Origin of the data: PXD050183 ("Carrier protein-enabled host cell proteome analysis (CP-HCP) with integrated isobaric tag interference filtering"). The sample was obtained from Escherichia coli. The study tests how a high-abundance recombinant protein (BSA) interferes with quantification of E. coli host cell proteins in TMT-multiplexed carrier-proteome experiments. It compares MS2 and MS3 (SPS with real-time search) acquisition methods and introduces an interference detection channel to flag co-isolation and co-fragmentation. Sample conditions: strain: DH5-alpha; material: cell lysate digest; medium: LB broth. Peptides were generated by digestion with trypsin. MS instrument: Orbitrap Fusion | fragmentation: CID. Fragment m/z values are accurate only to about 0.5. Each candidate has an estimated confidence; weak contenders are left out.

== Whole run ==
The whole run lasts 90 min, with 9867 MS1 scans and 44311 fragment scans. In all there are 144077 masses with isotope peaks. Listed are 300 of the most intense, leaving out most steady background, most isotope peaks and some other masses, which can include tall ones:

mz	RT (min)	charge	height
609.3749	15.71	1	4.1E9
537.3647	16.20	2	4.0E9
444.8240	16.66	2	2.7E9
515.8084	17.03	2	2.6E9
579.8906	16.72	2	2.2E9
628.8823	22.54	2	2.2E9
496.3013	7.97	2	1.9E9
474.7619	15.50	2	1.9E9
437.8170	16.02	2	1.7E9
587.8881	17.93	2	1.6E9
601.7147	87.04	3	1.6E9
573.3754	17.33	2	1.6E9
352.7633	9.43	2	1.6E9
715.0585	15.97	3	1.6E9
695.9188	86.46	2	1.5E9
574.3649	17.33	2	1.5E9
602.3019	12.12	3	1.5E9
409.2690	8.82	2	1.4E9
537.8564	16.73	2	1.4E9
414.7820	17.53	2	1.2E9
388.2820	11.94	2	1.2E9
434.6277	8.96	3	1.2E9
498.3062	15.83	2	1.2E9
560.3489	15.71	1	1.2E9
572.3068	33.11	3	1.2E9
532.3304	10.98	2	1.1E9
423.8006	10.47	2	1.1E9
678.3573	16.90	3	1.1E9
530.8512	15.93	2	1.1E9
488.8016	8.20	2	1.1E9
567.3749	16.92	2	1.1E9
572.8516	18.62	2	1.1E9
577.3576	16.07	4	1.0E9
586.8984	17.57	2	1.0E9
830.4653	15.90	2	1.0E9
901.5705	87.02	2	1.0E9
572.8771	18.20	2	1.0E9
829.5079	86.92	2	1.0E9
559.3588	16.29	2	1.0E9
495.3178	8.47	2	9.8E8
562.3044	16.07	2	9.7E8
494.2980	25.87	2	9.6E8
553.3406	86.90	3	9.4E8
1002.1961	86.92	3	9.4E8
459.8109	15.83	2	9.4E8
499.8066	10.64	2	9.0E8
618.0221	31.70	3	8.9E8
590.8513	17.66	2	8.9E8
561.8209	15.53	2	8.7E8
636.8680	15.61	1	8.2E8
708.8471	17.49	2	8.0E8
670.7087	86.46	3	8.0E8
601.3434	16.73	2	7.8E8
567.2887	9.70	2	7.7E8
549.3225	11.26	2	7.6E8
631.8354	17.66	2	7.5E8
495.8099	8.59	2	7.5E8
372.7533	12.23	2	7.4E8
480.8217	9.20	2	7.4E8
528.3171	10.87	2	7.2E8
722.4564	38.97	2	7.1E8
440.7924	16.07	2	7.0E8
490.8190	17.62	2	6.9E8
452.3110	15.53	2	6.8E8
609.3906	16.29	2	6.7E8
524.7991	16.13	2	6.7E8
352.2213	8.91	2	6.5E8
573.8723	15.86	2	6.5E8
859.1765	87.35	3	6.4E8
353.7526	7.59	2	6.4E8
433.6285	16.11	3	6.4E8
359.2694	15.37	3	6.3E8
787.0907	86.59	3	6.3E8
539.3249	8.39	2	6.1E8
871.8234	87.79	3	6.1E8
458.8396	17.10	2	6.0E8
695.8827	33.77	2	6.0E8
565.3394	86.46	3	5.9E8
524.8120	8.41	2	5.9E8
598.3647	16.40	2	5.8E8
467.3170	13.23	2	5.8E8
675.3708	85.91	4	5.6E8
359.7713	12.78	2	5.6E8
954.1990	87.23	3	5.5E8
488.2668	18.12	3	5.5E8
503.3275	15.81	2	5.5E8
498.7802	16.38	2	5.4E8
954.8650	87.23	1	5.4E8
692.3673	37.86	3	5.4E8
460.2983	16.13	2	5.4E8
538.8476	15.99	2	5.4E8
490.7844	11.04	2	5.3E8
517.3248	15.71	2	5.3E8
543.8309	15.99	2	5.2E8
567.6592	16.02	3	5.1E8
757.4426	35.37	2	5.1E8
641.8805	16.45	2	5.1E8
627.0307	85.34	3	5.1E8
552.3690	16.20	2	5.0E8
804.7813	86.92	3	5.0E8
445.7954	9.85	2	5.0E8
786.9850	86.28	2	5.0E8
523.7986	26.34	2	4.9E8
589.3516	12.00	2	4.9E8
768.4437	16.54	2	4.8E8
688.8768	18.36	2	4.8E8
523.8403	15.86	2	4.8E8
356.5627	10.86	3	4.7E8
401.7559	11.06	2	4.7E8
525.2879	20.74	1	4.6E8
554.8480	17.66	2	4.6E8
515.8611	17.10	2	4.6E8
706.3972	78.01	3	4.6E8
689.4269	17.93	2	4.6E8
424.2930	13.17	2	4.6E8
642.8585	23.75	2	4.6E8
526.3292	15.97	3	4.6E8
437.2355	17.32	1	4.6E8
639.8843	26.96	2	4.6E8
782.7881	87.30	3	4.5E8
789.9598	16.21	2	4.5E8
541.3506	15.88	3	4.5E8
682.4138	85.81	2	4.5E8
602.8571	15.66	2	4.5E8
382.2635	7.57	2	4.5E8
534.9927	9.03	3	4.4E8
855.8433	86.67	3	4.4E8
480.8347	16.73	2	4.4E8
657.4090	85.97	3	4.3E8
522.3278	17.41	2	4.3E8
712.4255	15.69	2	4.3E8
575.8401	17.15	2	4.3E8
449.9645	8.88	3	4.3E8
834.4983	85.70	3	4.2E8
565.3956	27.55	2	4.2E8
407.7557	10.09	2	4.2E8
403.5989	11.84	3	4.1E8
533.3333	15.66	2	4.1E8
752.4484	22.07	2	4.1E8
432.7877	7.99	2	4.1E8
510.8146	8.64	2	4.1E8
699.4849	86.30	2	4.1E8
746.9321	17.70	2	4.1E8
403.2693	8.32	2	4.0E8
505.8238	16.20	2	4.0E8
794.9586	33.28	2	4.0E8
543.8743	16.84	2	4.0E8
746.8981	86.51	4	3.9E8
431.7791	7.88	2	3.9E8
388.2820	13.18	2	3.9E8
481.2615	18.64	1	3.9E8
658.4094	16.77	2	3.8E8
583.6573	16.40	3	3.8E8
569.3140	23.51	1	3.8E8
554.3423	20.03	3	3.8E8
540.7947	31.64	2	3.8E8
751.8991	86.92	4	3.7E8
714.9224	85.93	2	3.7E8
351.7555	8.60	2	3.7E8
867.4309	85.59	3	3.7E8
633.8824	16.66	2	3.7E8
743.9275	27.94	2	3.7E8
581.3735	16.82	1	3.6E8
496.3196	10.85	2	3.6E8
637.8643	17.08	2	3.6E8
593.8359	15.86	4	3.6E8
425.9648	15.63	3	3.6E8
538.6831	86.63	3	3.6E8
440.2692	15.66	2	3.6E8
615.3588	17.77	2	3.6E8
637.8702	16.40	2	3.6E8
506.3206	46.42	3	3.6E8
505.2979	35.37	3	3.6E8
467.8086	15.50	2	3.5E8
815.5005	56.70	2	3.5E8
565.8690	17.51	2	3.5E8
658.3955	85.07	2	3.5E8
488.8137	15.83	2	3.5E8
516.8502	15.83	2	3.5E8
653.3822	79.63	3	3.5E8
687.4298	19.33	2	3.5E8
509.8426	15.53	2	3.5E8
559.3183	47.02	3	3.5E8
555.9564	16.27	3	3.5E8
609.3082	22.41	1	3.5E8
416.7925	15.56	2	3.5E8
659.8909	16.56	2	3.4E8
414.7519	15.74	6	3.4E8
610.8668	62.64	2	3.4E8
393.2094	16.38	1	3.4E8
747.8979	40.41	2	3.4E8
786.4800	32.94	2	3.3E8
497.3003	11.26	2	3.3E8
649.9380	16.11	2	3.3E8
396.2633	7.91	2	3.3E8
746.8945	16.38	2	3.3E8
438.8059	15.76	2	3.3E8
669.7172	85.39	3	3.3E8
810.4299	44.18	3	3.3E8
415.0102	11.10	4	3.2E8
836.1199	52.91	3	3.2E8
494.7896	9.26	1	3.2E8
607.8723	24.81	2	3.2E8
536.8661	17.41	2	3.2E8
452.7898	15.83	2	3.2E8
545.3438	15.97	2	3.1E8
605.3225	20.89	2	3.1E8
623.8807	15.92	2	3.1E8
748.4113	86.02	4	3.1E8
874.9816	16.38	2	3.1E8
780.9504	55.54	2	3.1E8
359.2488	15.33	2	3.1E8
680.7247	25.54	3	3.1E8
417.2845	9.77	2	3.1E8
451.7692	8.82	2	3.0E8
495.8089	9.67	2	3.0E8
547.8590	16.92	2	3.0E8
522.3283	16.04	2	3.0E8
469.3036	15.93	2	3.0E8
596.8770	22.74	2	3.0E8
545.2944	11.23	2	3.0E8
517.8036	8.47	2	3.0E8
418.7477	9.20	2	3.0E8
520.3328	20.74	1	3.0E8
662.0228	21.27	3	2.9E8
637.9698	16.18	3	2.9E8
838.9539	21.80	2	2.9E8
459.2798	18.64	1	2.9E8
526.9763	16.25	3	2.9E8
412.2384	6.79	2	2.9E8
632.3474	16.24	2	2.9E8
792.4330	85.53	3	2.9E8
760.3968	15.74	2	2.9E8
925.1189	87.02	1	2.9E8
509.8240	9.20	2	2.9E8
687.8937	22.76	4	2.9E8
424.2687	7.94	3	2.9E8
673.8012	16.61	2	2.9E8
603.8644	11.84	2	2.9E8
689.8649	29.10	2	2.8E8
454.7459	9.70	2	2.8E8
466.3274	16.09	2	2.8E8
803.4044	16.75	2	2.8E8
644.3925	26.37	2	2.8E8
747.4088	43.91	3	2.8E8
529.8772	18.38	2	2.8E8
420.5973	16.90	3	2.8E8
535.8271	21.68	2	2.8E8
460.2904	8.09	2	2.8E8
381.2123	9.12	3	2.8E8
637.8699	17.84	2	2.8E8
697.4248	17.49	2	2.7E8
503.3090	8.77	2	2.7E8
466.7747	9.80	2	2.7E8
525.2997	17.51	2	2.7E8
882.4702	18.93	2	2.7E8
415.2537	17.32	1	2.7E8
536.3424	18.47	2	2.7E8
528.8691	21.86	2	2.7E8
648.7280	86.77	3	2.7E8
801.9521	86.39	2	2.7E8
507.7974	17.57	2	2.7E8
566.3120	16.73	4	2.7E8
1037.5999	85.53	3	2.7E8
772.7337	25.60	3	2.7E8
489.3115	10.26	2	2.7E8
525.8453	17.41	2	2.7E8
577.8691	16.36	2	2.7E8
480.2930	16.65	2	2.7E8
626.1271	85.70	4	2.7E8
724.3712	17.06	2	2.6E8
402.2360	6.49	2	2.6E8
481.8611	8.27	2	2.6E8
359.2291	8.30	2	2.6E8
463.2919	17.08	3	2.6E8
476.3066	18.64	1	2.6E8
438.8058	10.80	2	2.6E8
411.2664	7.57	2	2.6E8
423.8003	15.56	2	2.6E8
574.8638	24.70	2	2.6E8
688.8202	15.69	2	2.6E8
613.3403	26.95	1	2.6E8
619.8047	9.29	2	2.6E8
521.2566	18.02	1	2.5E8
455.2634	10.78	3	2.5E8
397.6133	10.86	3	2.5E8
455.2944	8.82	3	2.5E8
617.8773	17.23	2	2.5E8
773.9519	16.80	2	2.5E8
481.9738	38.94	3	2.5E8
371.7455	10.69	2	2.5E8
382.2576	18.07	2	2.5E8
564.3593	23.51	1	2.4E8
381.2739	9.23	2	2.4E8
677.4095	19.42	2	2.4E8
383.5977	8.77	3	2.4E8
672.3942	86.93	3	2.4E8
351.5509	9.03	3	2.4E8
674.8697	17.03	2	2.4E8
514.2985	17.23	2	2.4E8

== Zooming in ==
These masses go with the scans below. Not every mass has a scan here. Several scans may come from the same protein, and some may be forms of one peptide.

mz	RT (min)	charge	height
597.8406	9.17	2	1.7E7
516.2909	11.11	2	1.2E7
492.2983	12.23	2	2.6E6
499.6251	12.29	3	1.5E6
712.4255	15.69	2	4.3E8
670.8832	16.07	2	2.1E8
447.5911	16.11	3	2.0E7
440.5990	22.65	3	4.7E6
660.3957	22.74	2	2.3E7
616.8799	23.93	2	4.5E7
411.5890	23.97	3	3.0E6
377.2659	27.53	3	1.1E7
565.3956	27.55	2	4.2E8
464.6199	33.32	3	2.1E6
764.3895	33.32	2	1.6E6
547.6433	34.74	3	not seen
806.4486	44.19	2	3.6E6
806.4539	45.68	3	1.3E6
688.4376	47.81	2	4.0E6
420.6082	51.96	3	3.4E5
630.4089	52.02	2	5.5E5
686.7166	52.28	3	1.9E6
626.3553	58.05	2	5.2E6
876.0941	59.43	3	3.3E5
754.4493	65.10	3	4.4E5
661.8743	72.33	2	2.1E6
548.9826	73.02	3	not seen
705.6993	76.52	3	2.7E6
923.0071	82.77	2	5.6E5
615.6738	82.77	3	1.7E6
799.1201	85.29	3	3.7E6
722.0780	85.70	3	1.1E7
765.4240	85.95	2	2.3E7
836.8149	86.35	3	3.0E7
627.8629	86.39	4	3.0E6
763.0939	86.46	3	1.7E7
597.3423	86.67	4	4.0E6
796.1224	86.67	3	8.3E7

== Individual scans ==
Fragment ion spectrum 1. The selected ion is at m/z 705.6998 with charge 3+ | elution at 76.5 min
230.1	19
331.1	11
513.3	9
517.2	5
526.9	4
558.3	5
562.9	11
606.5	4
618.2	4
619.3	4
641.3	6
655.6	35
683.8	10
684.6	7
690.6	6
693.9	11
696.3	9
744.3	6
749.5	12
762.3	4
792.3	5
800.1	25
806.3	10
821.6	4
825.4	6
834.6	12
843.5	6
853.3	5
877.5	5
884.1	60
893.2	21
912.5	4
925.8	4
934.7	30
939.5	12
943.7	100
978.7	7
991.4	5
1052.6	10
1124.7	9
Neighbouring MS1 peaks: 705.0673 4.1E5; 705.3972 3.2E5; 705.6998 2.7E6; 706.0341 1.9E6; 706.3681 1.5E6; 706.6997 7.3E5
Peak assignments:
y2 230.1
y3 331.1
y5 517.2
y6 618.2
y8 806.3
y9 877.5
y10 991.4
b5 744.3
b7 912.5
b8++ 513.3
b9 1124.7
b9++ 562.9
b11++ 655.6
b12++ 683.8
b13++ 749.5
b14++ 800.1
b15++ 843.5
b16++ 893.2
b17++ 943.7
b15-H2O++ 834.6
b16-H2O++ 884.1
b17-H2O++ 934.7
Proposed peptides:
1) (tmt)-AMPNTPALVNAGMTSVTPN | 90%
Protein: Pyrroline-5-carboxylate reductase (proC, P0A9L8)

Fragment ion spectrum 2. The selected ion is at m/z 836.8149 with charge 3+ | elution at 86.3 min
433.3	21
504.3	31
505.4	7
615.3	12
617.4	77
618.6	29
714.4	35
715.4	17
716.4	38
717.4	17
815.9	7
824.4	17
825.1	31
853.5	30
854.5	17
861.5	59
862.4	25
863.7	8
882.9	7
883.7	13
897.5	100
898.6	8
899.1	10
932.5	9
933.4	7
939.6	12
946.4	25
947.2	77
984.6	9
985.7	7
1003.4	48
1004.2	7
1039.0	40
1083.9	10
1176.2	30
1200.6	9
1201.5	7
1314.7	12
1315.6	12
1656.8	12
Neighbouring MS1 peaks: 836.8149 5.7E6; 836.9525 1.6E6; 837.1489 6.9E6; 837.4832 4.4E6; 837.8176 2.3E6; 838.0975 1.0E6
Peak assignments:
y2 433.3
y3 504.3
y4 617.4
y5 716.4
y6 853.5
y7 984.6
y15++ 824.4
y20++ 1083.9
b4 615.3
b5 714.4
b6 861.5
b10 1200.6
b12 1314.7
b16++ 897.5
b17++ 946.4
b18++ 1003.4
b19++ 1039.0
y3 isotope 505.4
y4 isotope 618.6
b5 isotope 715.4
y5 isotope 717.4
y6 isotope 854.5
b6 isotope 862.4
y7 isotope 985.7
b10 isotope 1201.5
b12 isotope 1315.6
Proposed peptides:
1) (tmt)-LNSAVFPGGQGGPLMHVIAGK(tmt) | 99%
Protein: Serine hydroxymethyltransferase (glyA, Q8XA55)

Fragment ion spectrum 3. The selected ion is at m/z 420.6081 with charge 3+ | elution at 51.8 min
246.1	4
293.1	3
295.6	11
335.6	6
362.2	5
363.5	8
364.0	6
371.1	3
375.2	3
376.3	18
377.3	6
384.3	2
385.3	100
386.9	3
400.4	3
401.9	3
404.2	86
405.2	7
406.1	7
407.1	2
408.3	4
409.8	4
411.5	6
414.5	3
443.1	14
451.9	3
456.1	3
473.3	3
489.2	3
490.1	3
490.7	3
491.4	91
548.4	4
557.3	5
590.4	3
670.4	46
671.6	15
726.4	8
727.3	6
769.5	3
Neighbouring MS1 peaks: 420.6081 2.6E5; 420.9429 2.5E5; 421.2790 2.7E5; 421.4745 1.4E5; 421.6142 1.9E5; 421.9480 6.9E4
Peak assignments:
y1 376.3
y2 491.4
y3 590.4
y3++ 295.6
y5++ 409.8
b3 557.3
b4 670.4
b5 769.5
b5++ 385.3
b6++ 443.1
y2-H2O 473.3
y1 isotope 377.3
b4 isotope 671.6
Proposed peptides:
1) (tmt)-LVDLVDK(tmt) | 98%
Protein: Serine hydroxymethyltransferase (glyA, Q8XA55)

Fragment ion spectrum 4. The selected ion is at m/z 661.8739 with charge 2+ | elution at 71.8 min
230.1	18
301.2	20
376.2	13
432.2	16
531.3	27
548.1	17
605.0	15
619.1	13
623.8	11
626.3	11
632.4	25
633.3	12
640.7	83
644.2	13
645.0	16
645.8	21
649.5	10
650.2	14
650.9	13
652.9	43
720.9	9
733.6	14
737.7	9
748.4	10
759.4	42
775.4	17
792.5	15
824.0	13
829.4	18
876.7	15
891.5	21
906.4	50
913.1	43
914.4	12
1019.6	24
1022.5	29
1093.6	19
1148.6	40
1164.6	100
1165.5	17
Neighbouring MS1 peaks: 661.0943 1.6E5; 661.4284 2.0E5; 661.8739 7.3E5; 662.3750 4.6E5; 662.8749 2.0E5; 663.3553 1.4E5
Peak assignments:
y6 792.5
y7 891.5
y8 1022.5
b1 301.2
b2 432.2
b3 531.3
b5 759.4
b6 906.4
b7 1019.6
b8 1148.6
y6-NH3 775.4
a4 632.4
p-H2O++ 652.9
Proposed peptides:
1) (tmt)-AMVEVFLER | 99%
Protein: Serine hydroxymethyltransferase (glyA, Q8XA55)

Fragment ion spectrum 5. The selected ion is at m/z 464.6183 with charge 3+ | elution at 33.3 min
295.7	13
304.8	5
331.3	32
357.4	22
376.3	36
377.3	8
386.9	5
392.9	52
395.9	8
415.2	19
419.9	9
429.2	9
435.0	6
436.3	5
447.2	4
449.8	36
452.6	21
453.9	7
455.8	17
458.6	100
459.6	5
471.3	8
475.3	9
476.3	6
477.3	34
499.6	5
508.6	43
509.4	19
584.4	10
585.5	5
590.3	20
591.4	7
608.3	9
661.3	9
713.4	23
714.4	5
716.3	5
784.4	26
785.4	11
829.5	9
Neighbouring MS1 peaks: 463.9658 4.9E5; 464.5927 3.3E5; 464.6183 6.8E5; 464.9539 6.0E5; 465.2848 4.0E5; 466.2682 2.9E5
Peak assignments:
y1 376.3
y2 477.3
y3 608.3
y3++ 304.8
b3 471.3
b4 584.4
b5 713.4
b5++ 357.4
b6 784.4
b6++ 392.9
b8++ 508.6
y3-H2O 590.3
y1 isotope 377.3
b4 isotope 585.5
b5 isotope 714.4
b6 isotope 785.4
Proposed peptides:
1) (tmt)-AAVIEAMTK(tmt) | 99%
Protein: Pyrroline-5-carboxylate reductase (proC, P0A9L8)

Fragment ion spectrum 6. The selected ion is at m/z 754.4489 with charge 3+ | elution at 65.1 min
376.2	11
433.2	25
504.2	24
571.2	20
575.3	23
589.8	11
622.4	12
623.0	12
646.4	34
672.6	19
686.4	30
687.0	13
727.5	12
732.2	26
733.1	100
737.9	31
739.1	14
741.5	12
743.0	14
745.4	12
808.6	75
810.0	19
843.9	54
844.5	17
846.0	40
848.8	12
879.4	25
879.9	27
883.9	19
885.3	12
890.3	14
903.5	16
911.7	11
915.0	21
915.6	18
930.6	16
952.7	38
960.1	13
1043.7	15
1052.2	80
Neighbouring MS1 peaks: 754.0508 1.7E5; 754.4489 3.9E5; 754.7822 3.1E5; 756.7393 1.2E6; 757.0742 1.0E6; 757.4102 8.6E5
Peak assignments:
y1 376.2
y2 433.2
y3 504.2
y4 575.3
y5 646.4
y7 890.3
y12++ 846.0
y13++ 903.5
y14++ 960.1
b3 571.2
b7++ 622.4
b8++ 686.4
b10++ 808.6
b11++ 843.9
b12++ 879.9
b13++ 915.0
b9-H2O++ 743.0
Proposed peptides:
1) (tmt)-ILDK(tmt)EGEQMLAAAGK(tmt) | 99%
Protein: Ribosomal RNA large subunit methyltransferase H (rlmH, P0A8J0)

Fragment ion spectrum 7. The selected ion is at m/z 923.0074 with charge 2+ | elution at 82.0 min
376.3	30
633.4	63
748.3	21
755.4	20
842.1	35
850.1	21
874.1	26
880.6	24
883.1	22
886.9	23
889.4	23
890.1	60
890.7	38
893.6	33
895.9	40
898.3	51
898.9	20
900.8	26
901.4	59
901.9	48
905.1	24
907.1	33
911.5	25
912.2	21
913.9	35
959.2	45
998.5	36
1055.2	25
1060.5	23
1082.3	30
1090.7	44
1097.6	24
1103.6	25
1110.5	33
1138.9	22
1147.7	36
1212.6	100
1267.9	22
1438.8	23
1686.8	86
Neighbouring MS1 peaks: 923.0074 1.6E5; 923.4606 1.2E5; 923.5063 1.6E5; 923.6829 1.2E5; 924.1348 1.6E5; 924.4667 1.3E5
Peak assignments:
y1 376.3
y3 633.4
y4 748.3
y8 1090.7
b5 755.4
b8 998.5
b9 1097.6
b10 1212.6
p-H2O++ 913.9
Proposed peptides:
1) (tmt)-GFSAYSGVVDWAK(tmt) | 99%
Protein: Serine hydroxymethyltransferase (glyA, Q8XA55)

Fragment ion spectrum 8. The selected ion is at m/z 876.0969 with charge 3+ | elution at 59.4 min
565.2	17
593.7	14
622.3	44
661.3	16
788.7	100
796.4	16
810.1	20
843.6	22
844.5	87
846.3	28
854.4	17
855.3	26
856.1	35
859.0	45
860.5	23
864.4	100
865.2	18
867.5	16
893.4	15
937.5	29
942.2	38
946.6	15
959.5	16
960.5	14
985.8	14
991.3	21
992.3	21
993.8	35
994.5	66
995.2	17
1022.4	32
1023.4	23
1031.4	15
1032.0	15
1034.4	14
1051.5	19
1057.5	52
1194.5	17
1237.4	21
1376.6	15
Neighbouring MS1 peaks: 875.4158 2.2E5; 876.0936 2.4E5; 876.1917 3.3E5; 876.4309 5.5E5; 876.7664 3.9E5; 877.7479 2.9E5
Peak assignments:
y5 565.2
y6 622.3
y9 893.4
y10 994.5
y11 1051.5
b7 1022.4
b11++ 788.7
b13++ 867.5
b15++ 946.6
b17++ 1032.0
b15-H2O++ 937.5
b7 isotope 1023.4
Proposed peptides:
1) (tmt)-EYGNESIYLNYGTGTLGGTMTR | 90%
Protein: Dimethyl sulfoxide reductase DmsA (dmsA, P18775)

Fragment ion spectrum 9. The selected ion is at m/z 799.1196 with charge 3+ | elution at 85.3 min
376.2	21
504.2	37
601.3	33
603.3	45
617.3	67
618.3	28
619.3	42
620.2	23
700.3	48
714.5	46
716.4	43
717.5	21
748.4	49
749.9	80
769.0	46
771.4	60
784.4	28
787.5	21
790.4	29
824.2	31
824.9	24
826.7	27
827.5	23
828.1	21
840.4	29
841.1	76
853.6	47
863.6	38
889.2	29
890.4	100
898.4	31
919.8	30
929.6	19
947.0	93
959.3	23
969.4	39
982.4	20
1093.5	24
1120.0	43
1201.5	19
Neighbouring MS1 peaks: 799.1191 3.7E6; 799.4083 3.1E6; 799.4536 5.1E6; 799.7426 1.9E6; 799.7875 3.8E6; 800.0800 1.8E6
Relative to scan 2, the neutral mass is about 113.09 Da lighter. Shared peaks include that scan's y3, y4, y5, y6 and y15++. Moved by the same mass, divided by the ion's charge: that scan's b6 to 748.4 (b5 here), b12 to 1201.5 (b11 here), b18++ to 947.0 (b17++ here), b19++ to 982.4 (b18++ here).
Peak assignments:
y1 376.2
y3 504.2
y4 617.3
y5 716.4
y6 853.6
y15++ 824.2
y16++ 898.4
b5 748.4
b8 959.3
b11 1201.5
b15++ 840.4
b16++ 890.4
b17++ 947.0
b18++ 982.4
b4 or b11++ 601.3
y4 isotope 618.3
y5 isotope 717.5
Proposed peptides:
1) (tmt)-NSAVFPGGQGGPLMHVIAGK(tmt) | 99%
Protein: Serine hydroxymethyltransferase (glyA, Q8XA55)

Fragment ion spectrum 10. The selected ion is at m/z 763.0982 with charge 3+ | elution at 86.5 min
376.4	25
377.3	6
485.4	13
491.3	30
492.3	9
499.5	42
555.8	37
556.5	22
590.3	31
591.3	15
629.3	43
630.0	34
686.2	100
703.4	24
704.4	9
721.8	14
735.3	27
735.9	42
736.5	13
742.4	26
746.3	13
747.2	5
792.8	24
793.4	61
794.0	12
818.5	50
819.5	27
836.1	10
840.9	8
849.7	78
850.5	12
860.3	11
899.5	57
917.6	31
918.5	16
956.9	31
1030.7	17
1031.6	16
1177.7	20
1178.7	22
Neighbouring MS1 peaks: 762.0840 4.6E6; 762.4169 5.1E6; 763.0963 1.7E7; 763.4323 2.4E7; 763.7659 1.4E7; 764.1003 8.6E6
Relative to scan 3, the neutral mass is about 1027.47 Da heavier. The peaks in common include scan 3's y1, y2 and y3. Shifted by that mass, divided by the ion's charge: scan 3's b5++ to 899.5 (b15++ here), b6++ to 956.9 (b16++ here).
Peak assignments:
y1 376.4
y2 491.3
y3 590.3
y4 703.4
y5 818.5
y6 917.6
y7 1030.7
y8 1177.7
b6 746.3
b7 860.3
b8++ 499.5
b9++ 555.8
b10++ 629.3
b11++ 686.2
b12++ 735.9
b13++ 793.4
b14++ 849.7
b15++ 899.5
b16++ 956.9
y1 isotope 377.3
y2 isotope 492.3
y3 isotope 591.3
y4 isotope 704.4
b6 isotope 747.2
y5 isotope 819.5
y6 isotope 918.5
Proposed peptides:
1) (tmt)-VSGGTDNHLFLVDLVDK(tmt) | 99%
Protein: Serine hydroxymethyltransferase (glyA, Q8XA55)

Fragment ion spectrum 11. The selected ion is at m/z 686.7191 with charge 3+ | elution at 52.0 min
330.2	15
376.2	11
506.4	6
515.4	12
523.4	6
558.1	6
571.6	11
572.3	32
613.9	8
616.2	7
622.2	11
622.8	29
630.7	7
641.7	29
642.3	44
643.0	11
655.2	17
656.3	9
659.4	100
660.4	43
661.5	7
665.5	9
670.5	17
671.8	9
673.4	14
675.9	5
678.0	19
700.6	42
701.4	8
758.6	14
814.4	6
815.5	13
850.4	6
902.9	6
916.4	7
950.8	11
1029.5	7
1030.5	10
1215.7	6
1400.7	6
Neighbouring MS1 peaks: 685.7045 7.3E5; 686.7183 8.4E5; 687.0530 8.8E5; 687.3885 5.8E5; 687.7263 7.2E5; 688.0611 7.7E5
Peak assignments:
y1 376.2
y4 659.4
y4++ 330.2
y5 758.6
y6 815.5
y7 916.4
b5 814.4
b8++ 571.6
b9++ 622.2
b11++ 700.6
y8++ or b7++ 515.4
b10-H2O++ or y4-NH3 642.3
y4 isotope 660.4
Proposed peptides:
1) (tmt)-TPEWASQITGVPADK(tmt) | 99%
Protein: Dimethyl sulfoxide reductase DmsA (dmsA, P18775)

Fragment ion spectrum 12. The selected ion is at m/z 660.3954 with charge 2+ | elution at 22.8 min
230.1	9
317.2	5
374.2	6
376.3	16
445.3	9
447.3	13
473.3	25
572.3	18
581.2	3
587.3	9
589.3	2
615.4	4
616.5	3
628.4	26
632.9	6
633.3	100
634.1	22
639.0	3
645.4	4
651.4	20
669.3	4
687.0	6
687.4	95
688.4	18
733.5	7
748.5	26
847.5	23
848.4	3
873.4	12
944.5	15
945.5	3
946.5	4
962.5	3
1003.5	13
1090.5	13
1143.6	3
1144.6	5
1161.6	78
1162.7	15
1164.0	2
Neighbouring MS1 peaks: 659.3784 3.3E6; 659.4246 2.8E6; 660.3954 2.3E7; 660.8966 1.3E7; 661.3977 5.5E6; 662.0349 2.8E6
Compared with scan 7, the neutral mass is about 525.22 Da lighter. The peaks in common include that scan's y1, y3 and y4. Moved by the same mass: that scan's b8 to 473.3 (b3 here), b9 to 572.3 (b4 here), b10 to 687.4 (b5 here).
Peak assignments:
y1 376.3
y2 447.3
y3 633.3
y4 748.5
y5 847.5
y6 946.5
y7 1003.5
b1 317.2
b2 374.2
b3 473.3
b4 572.3
b5 687.4
b6 873.4
b7 944.5
y3-H2O 615.4
b5-H2O 669.3
a3 445.3
p-H2O++ 651.4
y3 isotope 634.1
b5 isotope 688.4
y5 isotope 848.4
b7 isotope 945.5
Proposed peptides:
1) (tmt)-SGVVDWAK(tmt) | 99%
Protein: Serine hydroxymethyltransferase (glyA, Q8XA55)

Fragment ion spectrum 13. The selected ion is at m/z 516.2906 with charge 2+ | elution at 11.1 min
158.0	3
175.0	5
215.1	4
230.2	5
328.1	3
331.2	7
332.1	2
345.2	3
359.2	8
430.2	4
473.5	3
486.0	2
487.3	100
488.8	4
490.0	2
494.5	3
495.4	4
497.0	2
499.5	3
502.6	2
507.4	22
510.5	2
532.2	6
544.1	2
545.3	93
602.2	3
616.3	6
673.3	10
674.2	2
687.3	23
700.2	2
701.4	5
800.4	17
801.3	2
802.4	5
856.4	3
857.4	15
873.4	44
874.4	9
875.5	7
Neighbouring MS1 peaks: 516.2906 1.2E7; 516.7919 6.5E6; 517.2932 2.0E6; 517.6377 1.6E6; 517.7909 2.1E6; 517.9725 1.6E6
Peak assignments:
y1 175.0
y3 345.2
y5 487.3
y6 602.2
y7 673.3
b1 359.2
b2 430.2
b3 545.3
b4 616.3
b5 687.3
b6 800.4
b7 857.4
y2-NH3 215.1
a1 331.2
p-H2O++ 507.4
y7 isotope 674.2
b6 isotope 801.3
Proposed peptides:
1) (tmt)-EADAALGR | 99%
Protein: Serine hydroxymethyltransferase (glyA, Q8XA55)

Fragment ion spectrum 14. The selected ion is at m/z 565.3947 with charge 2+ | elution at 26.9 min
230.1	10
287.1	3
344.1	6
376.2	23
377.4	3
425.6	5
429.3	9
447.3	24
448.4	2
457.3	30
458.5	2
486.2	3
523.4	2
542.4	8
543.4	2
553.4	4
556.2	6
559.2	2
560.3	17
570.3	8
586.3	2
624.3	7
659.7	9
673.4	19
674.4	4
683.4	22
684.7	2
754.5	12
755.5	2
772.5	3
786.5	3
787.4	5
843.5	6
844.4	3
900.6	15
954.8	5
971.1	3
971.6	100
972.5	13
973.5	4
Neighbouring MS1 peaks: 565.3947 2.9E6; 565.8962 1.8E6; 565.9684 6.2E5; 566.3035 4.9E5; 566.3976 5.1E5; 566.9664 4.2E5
Peak assignments:
y1 376.2
y2 447.3
y3 560.3
y4 673.4
y5 786.5
y6 843.5
b1 287.1
b2 344.1
b3 457.3
b4 570.3
b5 683.4
b6 754.5
a3 or y2-H2O 429.3
y3-H2O or a4 542.4
p-H2O++ 556.2
y1 isotope 377.4
y2 isotope 448.4
y4 isotope 674.4
b6 isotope 755.5
y6 isotope 844.4
Proposed peptides:
1) (tmt)-GGLILAK(tmt) | 99%
Protein: Serine hydroxymethyltransferase (glyA, Q8XA55)

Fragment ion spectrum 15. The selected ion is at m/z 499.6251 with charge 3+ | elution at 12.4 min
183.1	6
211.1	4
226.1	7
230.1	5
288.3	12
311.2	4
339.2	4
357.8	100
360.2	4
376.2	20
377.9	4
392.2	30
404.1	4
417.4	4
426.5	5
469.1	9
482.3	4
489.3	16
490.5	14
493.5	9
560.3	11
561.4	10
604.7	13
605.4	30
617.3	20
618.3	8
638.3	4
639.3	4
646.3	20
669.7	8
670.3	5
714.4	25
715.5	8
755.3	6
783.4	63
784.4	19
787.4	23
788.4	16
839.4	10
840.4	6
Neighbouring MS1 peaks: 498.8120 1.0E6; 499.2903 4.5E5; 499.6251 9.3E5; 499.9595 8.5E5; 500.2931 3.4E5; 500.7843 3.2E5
Peak assignments:
y1 376.2
y2 489.3
y3 560.3
y4 617.3
y5 714.4
y5++ 357.8
y6++ 426.5
b4 646.3
b5 783.4
b5++ 392.2
b7++ 469.1
p-H2O+++ 493.5
y5 isotope 715.5
b5 isotope 784.4
Proposed peptides:
1) (tmt)-ETGEHPGALK(tmt) | 99%
Protein: Pyrroline-5-carboxylate reductase (proC, P0A9L8)

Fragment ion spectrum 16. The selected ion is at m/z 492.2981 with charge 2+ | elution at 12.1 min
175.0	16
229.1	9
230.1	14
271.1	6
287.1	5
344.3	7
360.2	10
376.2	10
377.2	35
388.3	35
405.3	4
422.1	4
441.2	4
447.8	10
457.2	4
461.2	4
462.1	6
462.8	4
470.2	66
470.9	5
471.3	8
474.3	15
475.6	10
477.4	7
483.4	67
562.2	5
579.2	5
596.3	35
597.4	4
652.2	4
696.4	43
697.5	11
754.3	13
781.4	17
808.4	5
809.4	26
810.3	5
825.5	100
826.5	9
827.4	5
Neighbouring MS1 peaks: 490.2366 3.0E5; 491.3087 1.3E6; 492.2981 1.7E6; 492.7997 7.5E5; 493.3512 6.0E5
Peak assignments:
y1 175.0
y5 596.3
b1 287.1
b2 388.3
b5 696.4
b6 809.4
y2-NH3 271.1
y5-NH3 579.2
a2 360.2
a3 457.2
a6 781.4
p-H2O++ 483.4
y5 isotope 597.4
b6 isotope 810.3
Proposed peptides:
1) (tmt)-GTPPNLR | 40%
Protein: Nucleoid-associated protein YejK (yejK, Q8XE68), if the peptide is right

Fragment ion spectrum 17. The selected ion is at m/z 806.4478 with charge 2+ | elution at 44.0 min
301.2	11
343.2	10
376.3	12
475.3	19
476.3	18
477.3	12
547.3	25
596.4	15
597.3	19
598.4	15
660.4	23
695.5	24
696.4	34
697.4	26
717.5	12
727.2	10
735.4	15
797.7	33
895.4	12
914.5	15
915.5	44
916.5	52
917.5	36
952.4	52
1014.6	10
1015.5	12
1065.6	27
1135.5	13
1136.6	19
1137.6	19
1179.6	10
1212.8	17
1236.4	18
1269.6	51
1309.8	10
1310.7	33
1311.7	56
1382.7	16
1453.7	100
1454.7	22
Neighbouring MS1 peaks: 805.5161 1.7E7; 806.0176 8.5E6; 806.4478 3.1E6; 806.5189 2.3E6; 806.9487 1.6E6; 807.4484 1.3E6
Peak assignments:
y1 376.3
y5 735.4
y6 895.4
y7 952.4
y8 1065.6
y9 1212.8
y10 1269.6
b1 343.2
b3 547.3
b4 660.4
b5 717.5
b9 1179.6
b10 1236.4
b7-H2O 916.5
p-H2O++ 797.7
b7-H2O isotope 917.5
Proposed peptides:
1) (tmt)-IGFIGC(cam)GNMGK(tmt) | 99%
Protein: Pyrroline-5-carboxylate reductase (proC, P0A9L8)

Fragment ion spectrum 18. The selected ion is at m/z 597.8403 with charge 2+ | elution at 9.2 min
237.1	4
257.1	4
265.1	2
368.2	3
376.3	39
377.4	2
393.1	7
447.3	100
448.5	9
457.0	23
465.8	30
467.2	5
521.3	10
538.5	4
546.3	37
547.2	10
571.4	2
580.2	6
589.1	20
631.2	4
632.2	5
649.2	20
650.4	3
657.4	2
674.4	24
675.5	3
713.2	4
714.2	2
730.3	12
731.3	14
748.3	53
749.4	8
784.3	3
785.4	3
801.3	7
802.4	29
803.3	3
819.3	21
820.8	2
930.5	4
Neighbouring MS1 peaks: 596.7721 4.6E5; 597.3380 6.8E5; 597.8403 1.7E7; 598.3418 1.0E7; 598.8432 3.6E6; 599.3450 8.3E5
Peak assignments:
y1 376.3
y2 447.3
y3 546.3
y4 674.4
y5 802.4
y6 930.5
y6++ 465.8
b2 265.1
b3 393.1
b4 521.3
b5 649.2
b6 748.3
b7 819.3
y4-NH3 657.4
y5-NH3 785.4
b5-H2O 631.2
b5-NH3 632.2
b6-H2O 730.3
b6-NH3 731.3
b7-H2O 801.3
a2 237.1
p-H2O++ 589.1
y1 isotope 377.4
y3 isotope 547.2
b5 isotope 650.4
y4 isotope 675.5
b6 isotope 749.4
y5 isotope 803.3
Proposed peptides:
1) TYQQQVAK(tmt) | 99%
Protein: Serine hydroxymethyltransferase (glyA, Q8XA55)

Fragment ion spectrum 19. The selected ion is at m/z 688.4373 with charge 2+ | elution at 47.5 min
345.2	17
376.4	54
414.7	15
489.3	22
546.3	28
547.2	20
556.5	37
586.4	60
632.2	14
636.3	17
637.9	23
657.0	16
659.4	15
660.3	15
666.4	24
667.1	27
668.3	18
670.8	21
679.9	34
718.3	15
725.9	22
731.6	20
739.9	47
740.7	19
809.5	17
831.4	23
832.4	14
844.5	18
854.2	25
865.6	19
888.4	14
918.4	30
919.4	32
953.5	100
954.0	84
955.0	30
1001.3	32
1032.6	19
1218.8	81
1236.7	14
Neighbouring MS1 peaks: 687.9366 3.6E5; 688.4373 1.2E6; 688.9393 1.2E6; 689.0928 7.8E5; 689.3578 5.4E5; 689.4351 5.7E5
Peak assignments:
y1 376.4
y2 489.3
y3 546.3
y4 659.4
y6 831.4
y7 918.4
b1 345.2
y6 isotope 832.4
Proposed peptides:
1) (tmt)-DISTALGLK(tmt) | 90%
Protein: HTH-type transcriptional repressor AllR (allR, P0ACN6)

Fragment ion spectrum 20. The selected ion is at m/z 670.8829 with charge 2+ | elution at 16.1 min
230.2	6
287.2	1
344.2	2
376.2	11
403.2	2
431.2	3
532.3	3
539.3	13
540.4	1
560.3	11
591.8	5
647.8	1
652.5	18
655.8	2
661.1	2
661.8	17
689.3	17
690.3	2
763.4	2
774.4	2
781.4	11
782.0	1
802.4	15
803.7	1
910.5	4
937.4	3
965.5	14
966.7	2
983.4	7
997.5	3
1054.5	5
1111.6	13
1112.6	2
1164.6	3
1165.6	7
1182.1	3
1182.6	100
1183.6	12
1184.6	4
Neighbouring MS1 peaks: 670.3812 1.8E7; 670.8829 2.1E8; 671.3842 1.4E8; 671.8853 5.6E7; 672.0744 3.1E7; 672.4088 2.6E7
Peak assignments:
y1 376.2
y2 539.3
y3 652.5
y4 781.4
y5 910.5
y6 997.5
y7 1054.5
b1 287.2
b2 344.2
b3 431.2
b4 560.3
b5 689.3
b6 802.4
b7 965.5
y4-H2O 763.4
a3 403.2
a4 532.3
a6 774.4
a7 937.4
p-H2O++ 661.8
y2 isotope 540.4
b5 isotope 690.3
b7 isotope 966.7
Proposed peptides:
1) (tmt)-GGSEELYK(tmt) | 99%
Protein: Serine hydroxymethyltransferase (glyA, Q8XA55)

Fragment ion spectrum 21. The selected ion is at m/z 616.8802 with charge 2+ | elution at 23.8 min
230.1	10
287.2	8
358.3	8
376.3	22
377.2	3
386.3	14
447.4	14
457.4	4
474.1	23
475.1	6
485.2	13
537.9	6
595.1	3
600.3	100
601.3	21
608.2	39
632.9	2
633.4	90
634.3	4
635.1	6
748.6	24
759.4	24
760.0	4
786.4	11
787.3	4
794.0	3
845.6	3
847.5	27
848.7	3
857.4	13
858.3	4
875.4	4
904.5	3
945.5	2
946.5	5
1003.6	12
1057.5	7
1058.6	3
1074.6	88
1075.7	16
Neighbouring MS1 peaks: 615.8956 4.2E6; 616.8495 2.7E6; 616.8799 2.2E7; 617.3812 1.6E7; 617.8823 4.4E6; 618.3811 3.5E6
Compared with scan 12, this peptide measures about 87.03 Da lighter. Recurring here: that scan's y1, y2, y3, y4, y5 and y6. Moved by the same mass: that scan's b2 to 287.2 (b1 here), b3 to 386.3 (b2 here), b4 to 485.2 (b3 here), b5 to 600.3 (b4 here), b6 to 786.4 (b5 here).
Peak assignments:
y1 376.3
y2 447.4
y3 633.4
y4 748.6
y5 847.5
y6 946.5
y6++ 474.1
b1 287.2
b2 386.3
b3 485.2
b4 600.3
b5 786.4
b6 857.4
a3 457.4
a2 or y1-H2O 358.3
p-H2O++ 608.2
y1 isotope 377.2
b4 isotope 601.3
y3 isotope 634.3
b5 isotope 787.3
y5 isotope 848.7
b6 isotope 858.3
Proposed peptides:
1) (tmt)-GVVDWAK(tmt) | 99%
Protein: Serine hydroxymethyltransferase (glyA, Q8XA55)

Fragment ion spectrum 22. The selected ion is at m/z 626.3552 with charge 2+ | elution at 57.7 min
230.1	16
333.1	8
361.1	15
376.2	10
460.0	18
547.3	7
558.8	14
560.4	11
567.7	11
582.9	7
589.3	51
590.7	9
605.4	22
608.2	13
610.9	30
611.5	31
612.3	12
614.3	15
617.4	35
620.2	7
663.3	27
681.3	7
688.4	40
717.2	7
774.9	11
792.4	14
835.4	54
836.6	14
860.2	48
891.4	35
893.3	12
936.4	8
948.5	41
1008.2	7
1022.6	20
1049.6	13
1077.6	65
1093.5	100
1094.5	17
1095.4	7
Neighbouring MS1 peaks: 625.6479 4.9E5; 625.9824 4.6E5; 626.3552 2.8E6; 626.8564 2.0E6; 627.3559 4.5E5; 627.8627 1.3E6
Against scan 4, the neutral mass is about 71.04 Da lighter. Recurring here: that scan's y6 and y7. Shifted by that mass: scan 4's b2 to 361.1 (b1 here), b5 to 688.4 (b4 here), b6 to 835.4 (b5 here), b7 to 948.5 (b6 here), b8 to 1077.6 (b7 here).
Peak assignments:
y5 663.3
y6 792.4
y7 891.4
b1 361.1
b3 589.3
b4 688.4
b5 835.4
b6 948.5
b7 1077.6
y4-NH3 547.3
a1 333.1
p-H2O++ 617.4
b5 isotope 836.6
Proposed peptides:
1) (tmt)-MVEVFLER | 99%
Protein: Serine hydroxymethyltransferase (glyA, Q8XA55)

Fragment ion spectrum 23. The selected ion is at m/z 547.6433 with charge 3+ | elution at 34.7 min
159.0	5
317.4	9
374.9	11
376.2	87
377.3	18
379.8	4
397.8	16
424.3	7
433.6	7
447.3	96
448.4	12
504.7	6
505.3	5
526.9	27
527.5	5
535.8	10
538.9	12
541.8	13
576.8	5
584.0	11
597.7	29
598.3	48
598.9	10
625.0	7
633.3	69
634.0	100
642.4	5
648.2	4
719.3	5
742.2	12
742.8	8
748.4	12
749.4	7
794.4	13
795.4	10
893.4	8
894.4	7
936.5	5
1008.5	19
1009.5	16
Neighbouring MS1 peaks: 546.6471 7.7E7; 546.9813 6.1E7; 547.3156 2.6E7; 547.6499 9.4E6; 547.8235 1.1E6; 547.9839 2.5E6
Against scan 7, the neutral mass is about 204.09 Da lighter. Recurring here: scan 7's y1 and y4. Shifted by that mass: scan 7's b8 to 794.4 (b6 here), b9 to 893.4 (b7 here), b10 to 1008.5 (b8 here).
Peak assignments:
y1 376.2
y4 748.4
y4++ 374.9
y5++ 424.3
b6 794.4
b6++ 397.8
b7 893.4
b8 1008.5
b8++ 504.7
b9++ 598.3
y3++ or b1 317.4
y2 or b7++ 447.3
y3 or b10++ 633.3
p-H2O+++ 541.8
imm(W) 159.0
y1 isotope 377.3
y4 isotope 749.4
Proposed peptides:
1) (tmt)-SAYSGVVDWAK(tmt) | 99%
Protein: Serine hydroxymethyltransferase (glyA, Q8XA55)

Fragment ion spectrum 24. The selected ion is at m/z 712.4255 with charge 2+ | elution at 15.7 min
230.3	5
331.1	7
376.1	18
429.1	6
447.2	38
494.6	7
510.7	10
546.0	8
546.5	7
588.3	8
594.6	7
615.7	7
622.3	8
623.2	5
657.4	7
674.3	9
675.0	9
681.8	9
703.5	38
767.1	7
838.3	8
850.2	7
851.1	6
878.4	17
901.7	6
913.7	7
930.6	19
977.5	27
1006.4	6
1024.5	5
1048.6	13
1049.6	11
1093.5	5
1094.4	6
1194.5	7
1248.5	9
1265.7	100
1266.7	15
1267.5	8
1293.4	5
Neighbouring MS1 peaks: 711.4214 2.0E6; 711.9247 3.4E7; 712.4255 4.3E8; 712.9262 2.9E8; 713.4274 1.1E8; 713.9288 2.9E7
Against scan 18, this peptide measures about 229.17 Da heavier. Shared peaks include scan 18's y1, y2, y3, y4 and y6. Shifted by that mass: that scan's b3 to 622.3, b5 to 878.4, b6 to 977.5, b7 to 1048.6.
Peak assignments:
y1 376.1
y2 447.2
y3 546.5
y4 674.3
y6 930.6
y7 1093.5
b1 331.1
b3 622.3
b5 878.4
b6 977.5
b7 1048.6
y4-NH3 657.4
p-H2O++ 703.5
b7 isotope 1049.6
Proposed peptides:
1) (tmt)-TYQQQVAK(tmt) | 99%
Protein: Serine hydroxymethyltransferase (glyA, Q8XA55)

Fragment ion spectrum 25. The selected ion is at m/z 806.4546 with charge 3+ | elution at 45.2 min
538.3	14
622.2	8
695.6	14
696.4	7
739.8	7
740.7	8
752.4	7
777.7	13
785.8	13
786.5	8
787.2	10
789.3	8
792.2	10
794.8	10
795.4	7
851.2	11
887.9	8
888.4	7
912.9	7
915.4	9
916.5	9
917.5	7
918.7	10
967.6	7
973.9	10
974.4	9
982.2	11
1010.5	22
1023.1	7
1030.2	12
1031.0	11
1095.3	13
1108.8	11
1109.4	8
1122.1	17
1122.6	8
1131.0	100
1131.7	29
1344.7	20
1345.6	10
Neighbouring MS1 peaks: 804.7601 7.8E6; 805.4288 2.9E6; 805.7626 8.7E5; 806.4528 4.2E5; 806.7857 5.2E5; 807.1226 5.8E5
Peak assignments:
y8 915.4
y16++ 973.9
y17++ 1030.2
b6++ 538.3
b8++ 622.2
b9++ 695.6
b10++ 752.4
b11++ 795.4
b13++ 887.9
b17++ 1122.1
y9-H2O 1010.5
Proposed peptides:
1) (tmt)-EIGSTK(tmt)PAFISQGWGPQR | 99%
Protein: Dimethyl sulfoxide reductase DmsA (dmsA, P18775)

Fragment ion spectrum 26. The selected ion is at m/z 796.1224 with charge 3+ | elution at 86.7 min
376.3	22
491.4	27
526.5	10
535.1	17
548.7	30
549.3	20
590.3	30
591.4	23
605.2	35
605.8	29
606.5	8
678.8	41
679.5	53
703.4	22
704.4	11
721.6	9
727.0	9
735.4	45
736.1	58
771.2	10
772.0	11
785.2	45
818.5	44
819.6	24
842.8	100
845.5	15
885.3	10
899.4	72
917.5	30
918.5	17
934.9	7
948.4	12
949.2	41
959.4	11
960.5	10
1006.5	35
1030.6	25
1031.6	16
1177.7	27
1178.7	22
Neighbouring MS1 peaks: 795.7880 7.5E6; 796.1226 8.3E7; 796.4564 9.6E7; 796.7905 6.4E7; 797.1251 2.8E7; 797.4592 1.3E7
Relative to scan 10, this peptide measures about 99.07 Da heavier. The peaks in common include scan 10's y1, y2, y3, y4, y5, y6, y7 and y8. Shifted by that mass, divided by the ion's charge: scan 10's b6 to 845.5 (b7 here), b7 to 959.4 (b8 here), b8++ to 548.7 (b9++ here), b9++ to 605.2 (b10++ here), b10++ to 678.8 (b11++ here).
Peak assignments:
y1 376.3
y2 491.4
y3 590.3
y4 703.4
y5 818.5
y6 917.5
y7 1030.6
y8 1177.7
b7 845.5
b8 959.4
b9++ 548.7
b10++ 605.2
b11++ 678.8
b12++ 735.4
b13++ 785.2
b14++ 842.8
b15++ 899.4
b16++ 948.4
b17++ 1006.5
y4 isotope 704.4
y5 isotope 819.6
y6 isotope 918.5
y7 isotope 1031.6
y8 isotope 1178.7
Proposed peptides:
1) (tmt)-VVSGGTDNHLFLVDLVDK(tmt) | 99%
Protein: Serine hydroxymethyltransferase (glyA, Q8XA55)

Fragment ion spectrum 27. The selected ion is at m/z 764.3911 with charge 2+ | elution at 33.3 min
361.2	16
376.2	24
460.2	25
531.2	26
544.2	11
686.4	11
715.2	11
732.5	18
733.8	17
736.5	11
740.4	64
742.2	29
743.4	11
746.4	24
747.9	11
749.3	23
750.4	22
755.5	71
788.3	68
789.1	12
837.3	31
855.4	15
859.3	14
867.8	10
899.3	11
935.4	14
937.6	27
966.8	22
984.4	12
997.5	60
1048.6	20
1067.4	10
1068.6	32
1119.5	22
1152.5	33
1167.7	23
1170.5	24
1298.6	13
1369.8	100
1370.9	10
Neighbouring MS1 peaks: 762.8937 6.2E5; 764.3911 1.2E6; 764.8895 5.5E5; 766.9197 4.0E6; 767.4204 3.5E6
Peak assignments:
y6 740.4
y7 855.4
y8 984.4
y10 1170.5
b3 544.2
b5 788.3
b6 935.4
b7 1048.6
b8 1119.5
p-H2O++ 755.5
Proposed peptides:
1) (tmt)-QGEEDFLAFSR | 99%
Protein: Nucleoid-associated protein YejK (yejK, Q8XE68)

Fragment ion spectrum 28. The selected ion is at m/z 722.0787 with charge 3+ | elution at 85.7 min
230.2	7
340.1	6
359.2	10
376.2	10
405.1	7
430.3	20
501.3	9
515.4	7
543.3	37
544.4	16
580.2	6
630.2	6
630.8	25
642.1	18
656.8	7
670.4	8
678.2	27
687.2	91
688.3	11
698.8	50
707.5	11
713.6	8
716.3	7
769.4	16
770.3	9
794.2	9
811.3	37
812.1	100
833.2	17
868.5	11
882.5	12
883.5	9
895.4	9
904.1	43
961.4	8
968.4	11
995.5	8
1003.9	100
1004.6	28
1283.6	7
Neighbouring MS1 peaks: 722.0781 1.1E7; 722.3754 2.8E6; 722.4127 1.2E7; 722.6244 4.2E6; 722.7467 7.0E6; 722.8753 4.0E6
Peak assignments:
y1 376.2
y3++ 340.1
y8++ 642.1
y9++ 698.8
y11++ 811.3
y12++ 868.5
b1 359.2
b2 430.3
b3 543.3
b5 769.4
b6 882.5
p-H2O+++ 716.3
b3 isotope 544.4
b5 isotope 770.3
Proposed peptides:
1) (tmt)-EAIPELPTFEEFRK(tmt) | 99%
Protein: Dimethyl sulfoxide reductase DmsA (dmsA, P18775)

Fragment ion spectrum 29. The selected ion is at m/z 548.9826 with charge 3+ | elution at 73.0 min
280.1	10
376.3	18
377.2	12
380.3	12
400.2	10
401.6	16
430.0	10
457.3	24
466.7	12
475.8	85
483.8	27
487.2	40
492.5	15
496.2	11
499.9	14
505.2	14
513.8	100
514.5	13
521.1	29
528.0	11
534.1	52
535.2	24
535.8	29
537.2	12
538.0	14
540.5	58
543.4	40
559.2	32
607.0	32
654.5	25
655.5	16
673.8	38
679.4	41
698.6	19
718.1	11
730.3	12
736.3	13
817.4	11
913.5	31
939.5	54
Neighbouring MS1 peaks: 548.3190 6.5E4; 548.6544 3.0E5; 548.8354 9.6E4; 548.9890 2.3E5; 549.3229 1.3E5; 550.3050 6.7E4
Peak assignments:
y5 559.2
y5++ 280.1
y9++ 496.2
b4 654.5
b6++ 430.0
b12++ 736.3
b7++ or y9-H2O++ 487.2
Proposed peptides:
1) (tmt)-LVVLFGNNPGETR | 60%
Protein: Dimethyl sulfoxide reductase DmsA (dmsA, P18775), if the peptide is right

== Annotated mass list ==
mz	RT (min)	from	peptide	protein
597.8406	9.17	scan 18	TYQQQVAK(tmt)	glyA
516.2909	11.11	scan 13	(tmt)-EADAALGR	glyA
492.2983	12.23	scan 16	(tmt)-GTPPNLR (only a guess)	yejK, if the peptide is right
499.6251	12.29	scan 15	(tmt)-ETGEHPGALK(tmt)	proC
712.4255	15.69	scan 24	(tmt)-TYQQQVAK(tmt)	glyA
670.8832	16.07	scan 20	(tmt)-GGSEELYK(tmt)	glyA
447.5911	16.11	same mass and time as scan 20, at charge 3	(tmt)-GGSEELYK(tmt)	glyA
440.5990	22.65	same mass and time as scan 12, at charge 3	(tmt)-SGVVDWAK(tmt)	glyA
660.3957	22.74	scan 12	(tmt)-SGVVDWAK(tmt)	glyA
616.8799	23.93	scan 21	(tmt)-GVVDWAK(tmt)	glyA
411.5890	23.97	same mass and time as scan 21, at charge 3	(tmt)-GVVDWAK(tmt)	glyA
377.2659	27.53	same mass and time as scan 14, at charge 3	(tmt)-GGLILAK(tmt)	glyA
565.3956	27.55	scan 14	(tmt)-GGLILAK(tmt)	glyA
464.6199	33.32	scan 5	(tmt)-AAVIEAMTK(tmt)	proC
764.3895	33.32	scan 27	(tmt)-QGEEDFLAFSR	yejK
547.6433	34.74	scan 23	(tmt)-SAYSGVVDWAK(tmt)	glyA
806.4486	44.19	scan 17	(tmt)-IGFIGC(cam)GNMGK(tmt)	proC
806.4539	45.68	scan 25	(tmt)-EIGSTK(tmt)PAFISQGWGPQR	dmsA
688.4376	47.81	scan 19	(tmt)-DISTALGLK(tmt)	allR
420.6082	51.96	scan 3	(tmt)-LVDLVDK(tmt)	glyA
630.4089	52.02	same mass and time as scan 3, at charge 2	(tmt)-LVDLVDK(tmt)	glyA
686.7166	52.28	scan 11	(tmt)-TPEWASQITGVPADK(tmt)	dmsA
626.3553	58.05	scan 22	(tmt)-MVEVFLER	glyA
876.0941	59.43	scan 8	(tmt)-EYGNESIYLNYGTGTLGGTMTR	dmsA
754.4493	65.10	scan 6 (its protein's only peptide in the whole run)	(tmt)-ILDK(tmt)EGEQMLAAAGK(tmt)	rlmH (rests on one peptide)
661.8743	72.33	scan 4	(tmt)-AMVEVFLER	glyA
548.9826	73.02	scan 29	(tmt)-LVVLFGNNPGETR (uncertain)	dmsA, if the peptide is right
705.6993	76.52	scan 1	(tmt)-AMPNTPALVNAGMTSVTPN	proC
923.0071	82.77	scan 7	(tmt)-GFSAYSGVVDWAK(tmt)	glyA
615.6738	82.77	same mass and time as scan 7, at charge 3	(tmt)-GFSAYSGVVDWAK(tmt)	glyA
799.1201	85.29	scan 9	(tmt)-NSAVFPGGQGGPLMHVIAGK(tmt)	glyA
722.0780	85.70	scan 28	(tmt)-EAIPELPTFEEFRK(tmt)	dmsA
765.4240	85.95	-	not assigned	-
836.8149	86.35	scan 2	(tmt)-LNSAVFPGGQGGPLMHVIAGK(tmt)	glyA
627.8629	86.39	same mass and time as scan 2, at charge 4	(tmt)-LNSAVFPGGQGGPLMHVIAGK(tmt)	glyA
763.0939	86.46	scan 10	(tmt)-VSGGTDNHLFLVDLVDK(tmt)	glyA
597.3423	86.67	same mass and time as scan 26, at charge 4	(tmt)-VVSGGTDNHLFLVDLVDK(tmt)	glyA
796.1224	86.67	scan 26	(tmt)-VVSGGTDNHLFLVDLVDK(tmt)	glyA

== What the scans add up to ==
- Scans 1, 5, 15 and 17: 4 peptides of Pyrroline-5-carboxylate reductase (proC, P0A9L8). These scans cover residues 5-15, 118-136, 217-226 and 250-258 of its 269 residues.
- Scans 2, 3, 4, 7, 9, 10, 12, 13, 14, 18, 20, 21, 22, 23, 24 and 26: 15 peptides of Serine hydroxymethyltransferase (glyA, Q8XA55). These scans cover residues 173-185, 236-250, 252-272, 286-293, 297-305, 309-326 and 332-339 of its 417 residues.
- Scans 8, 11, 25 and 28: 4 peptides of Dimethyl sulfoxide reductase DmsA (dmsA, P18775). These scans cover residues 157-178, 352-366, 373-390 and 602-615 of its 814 residues. Scan 29 may belong here too.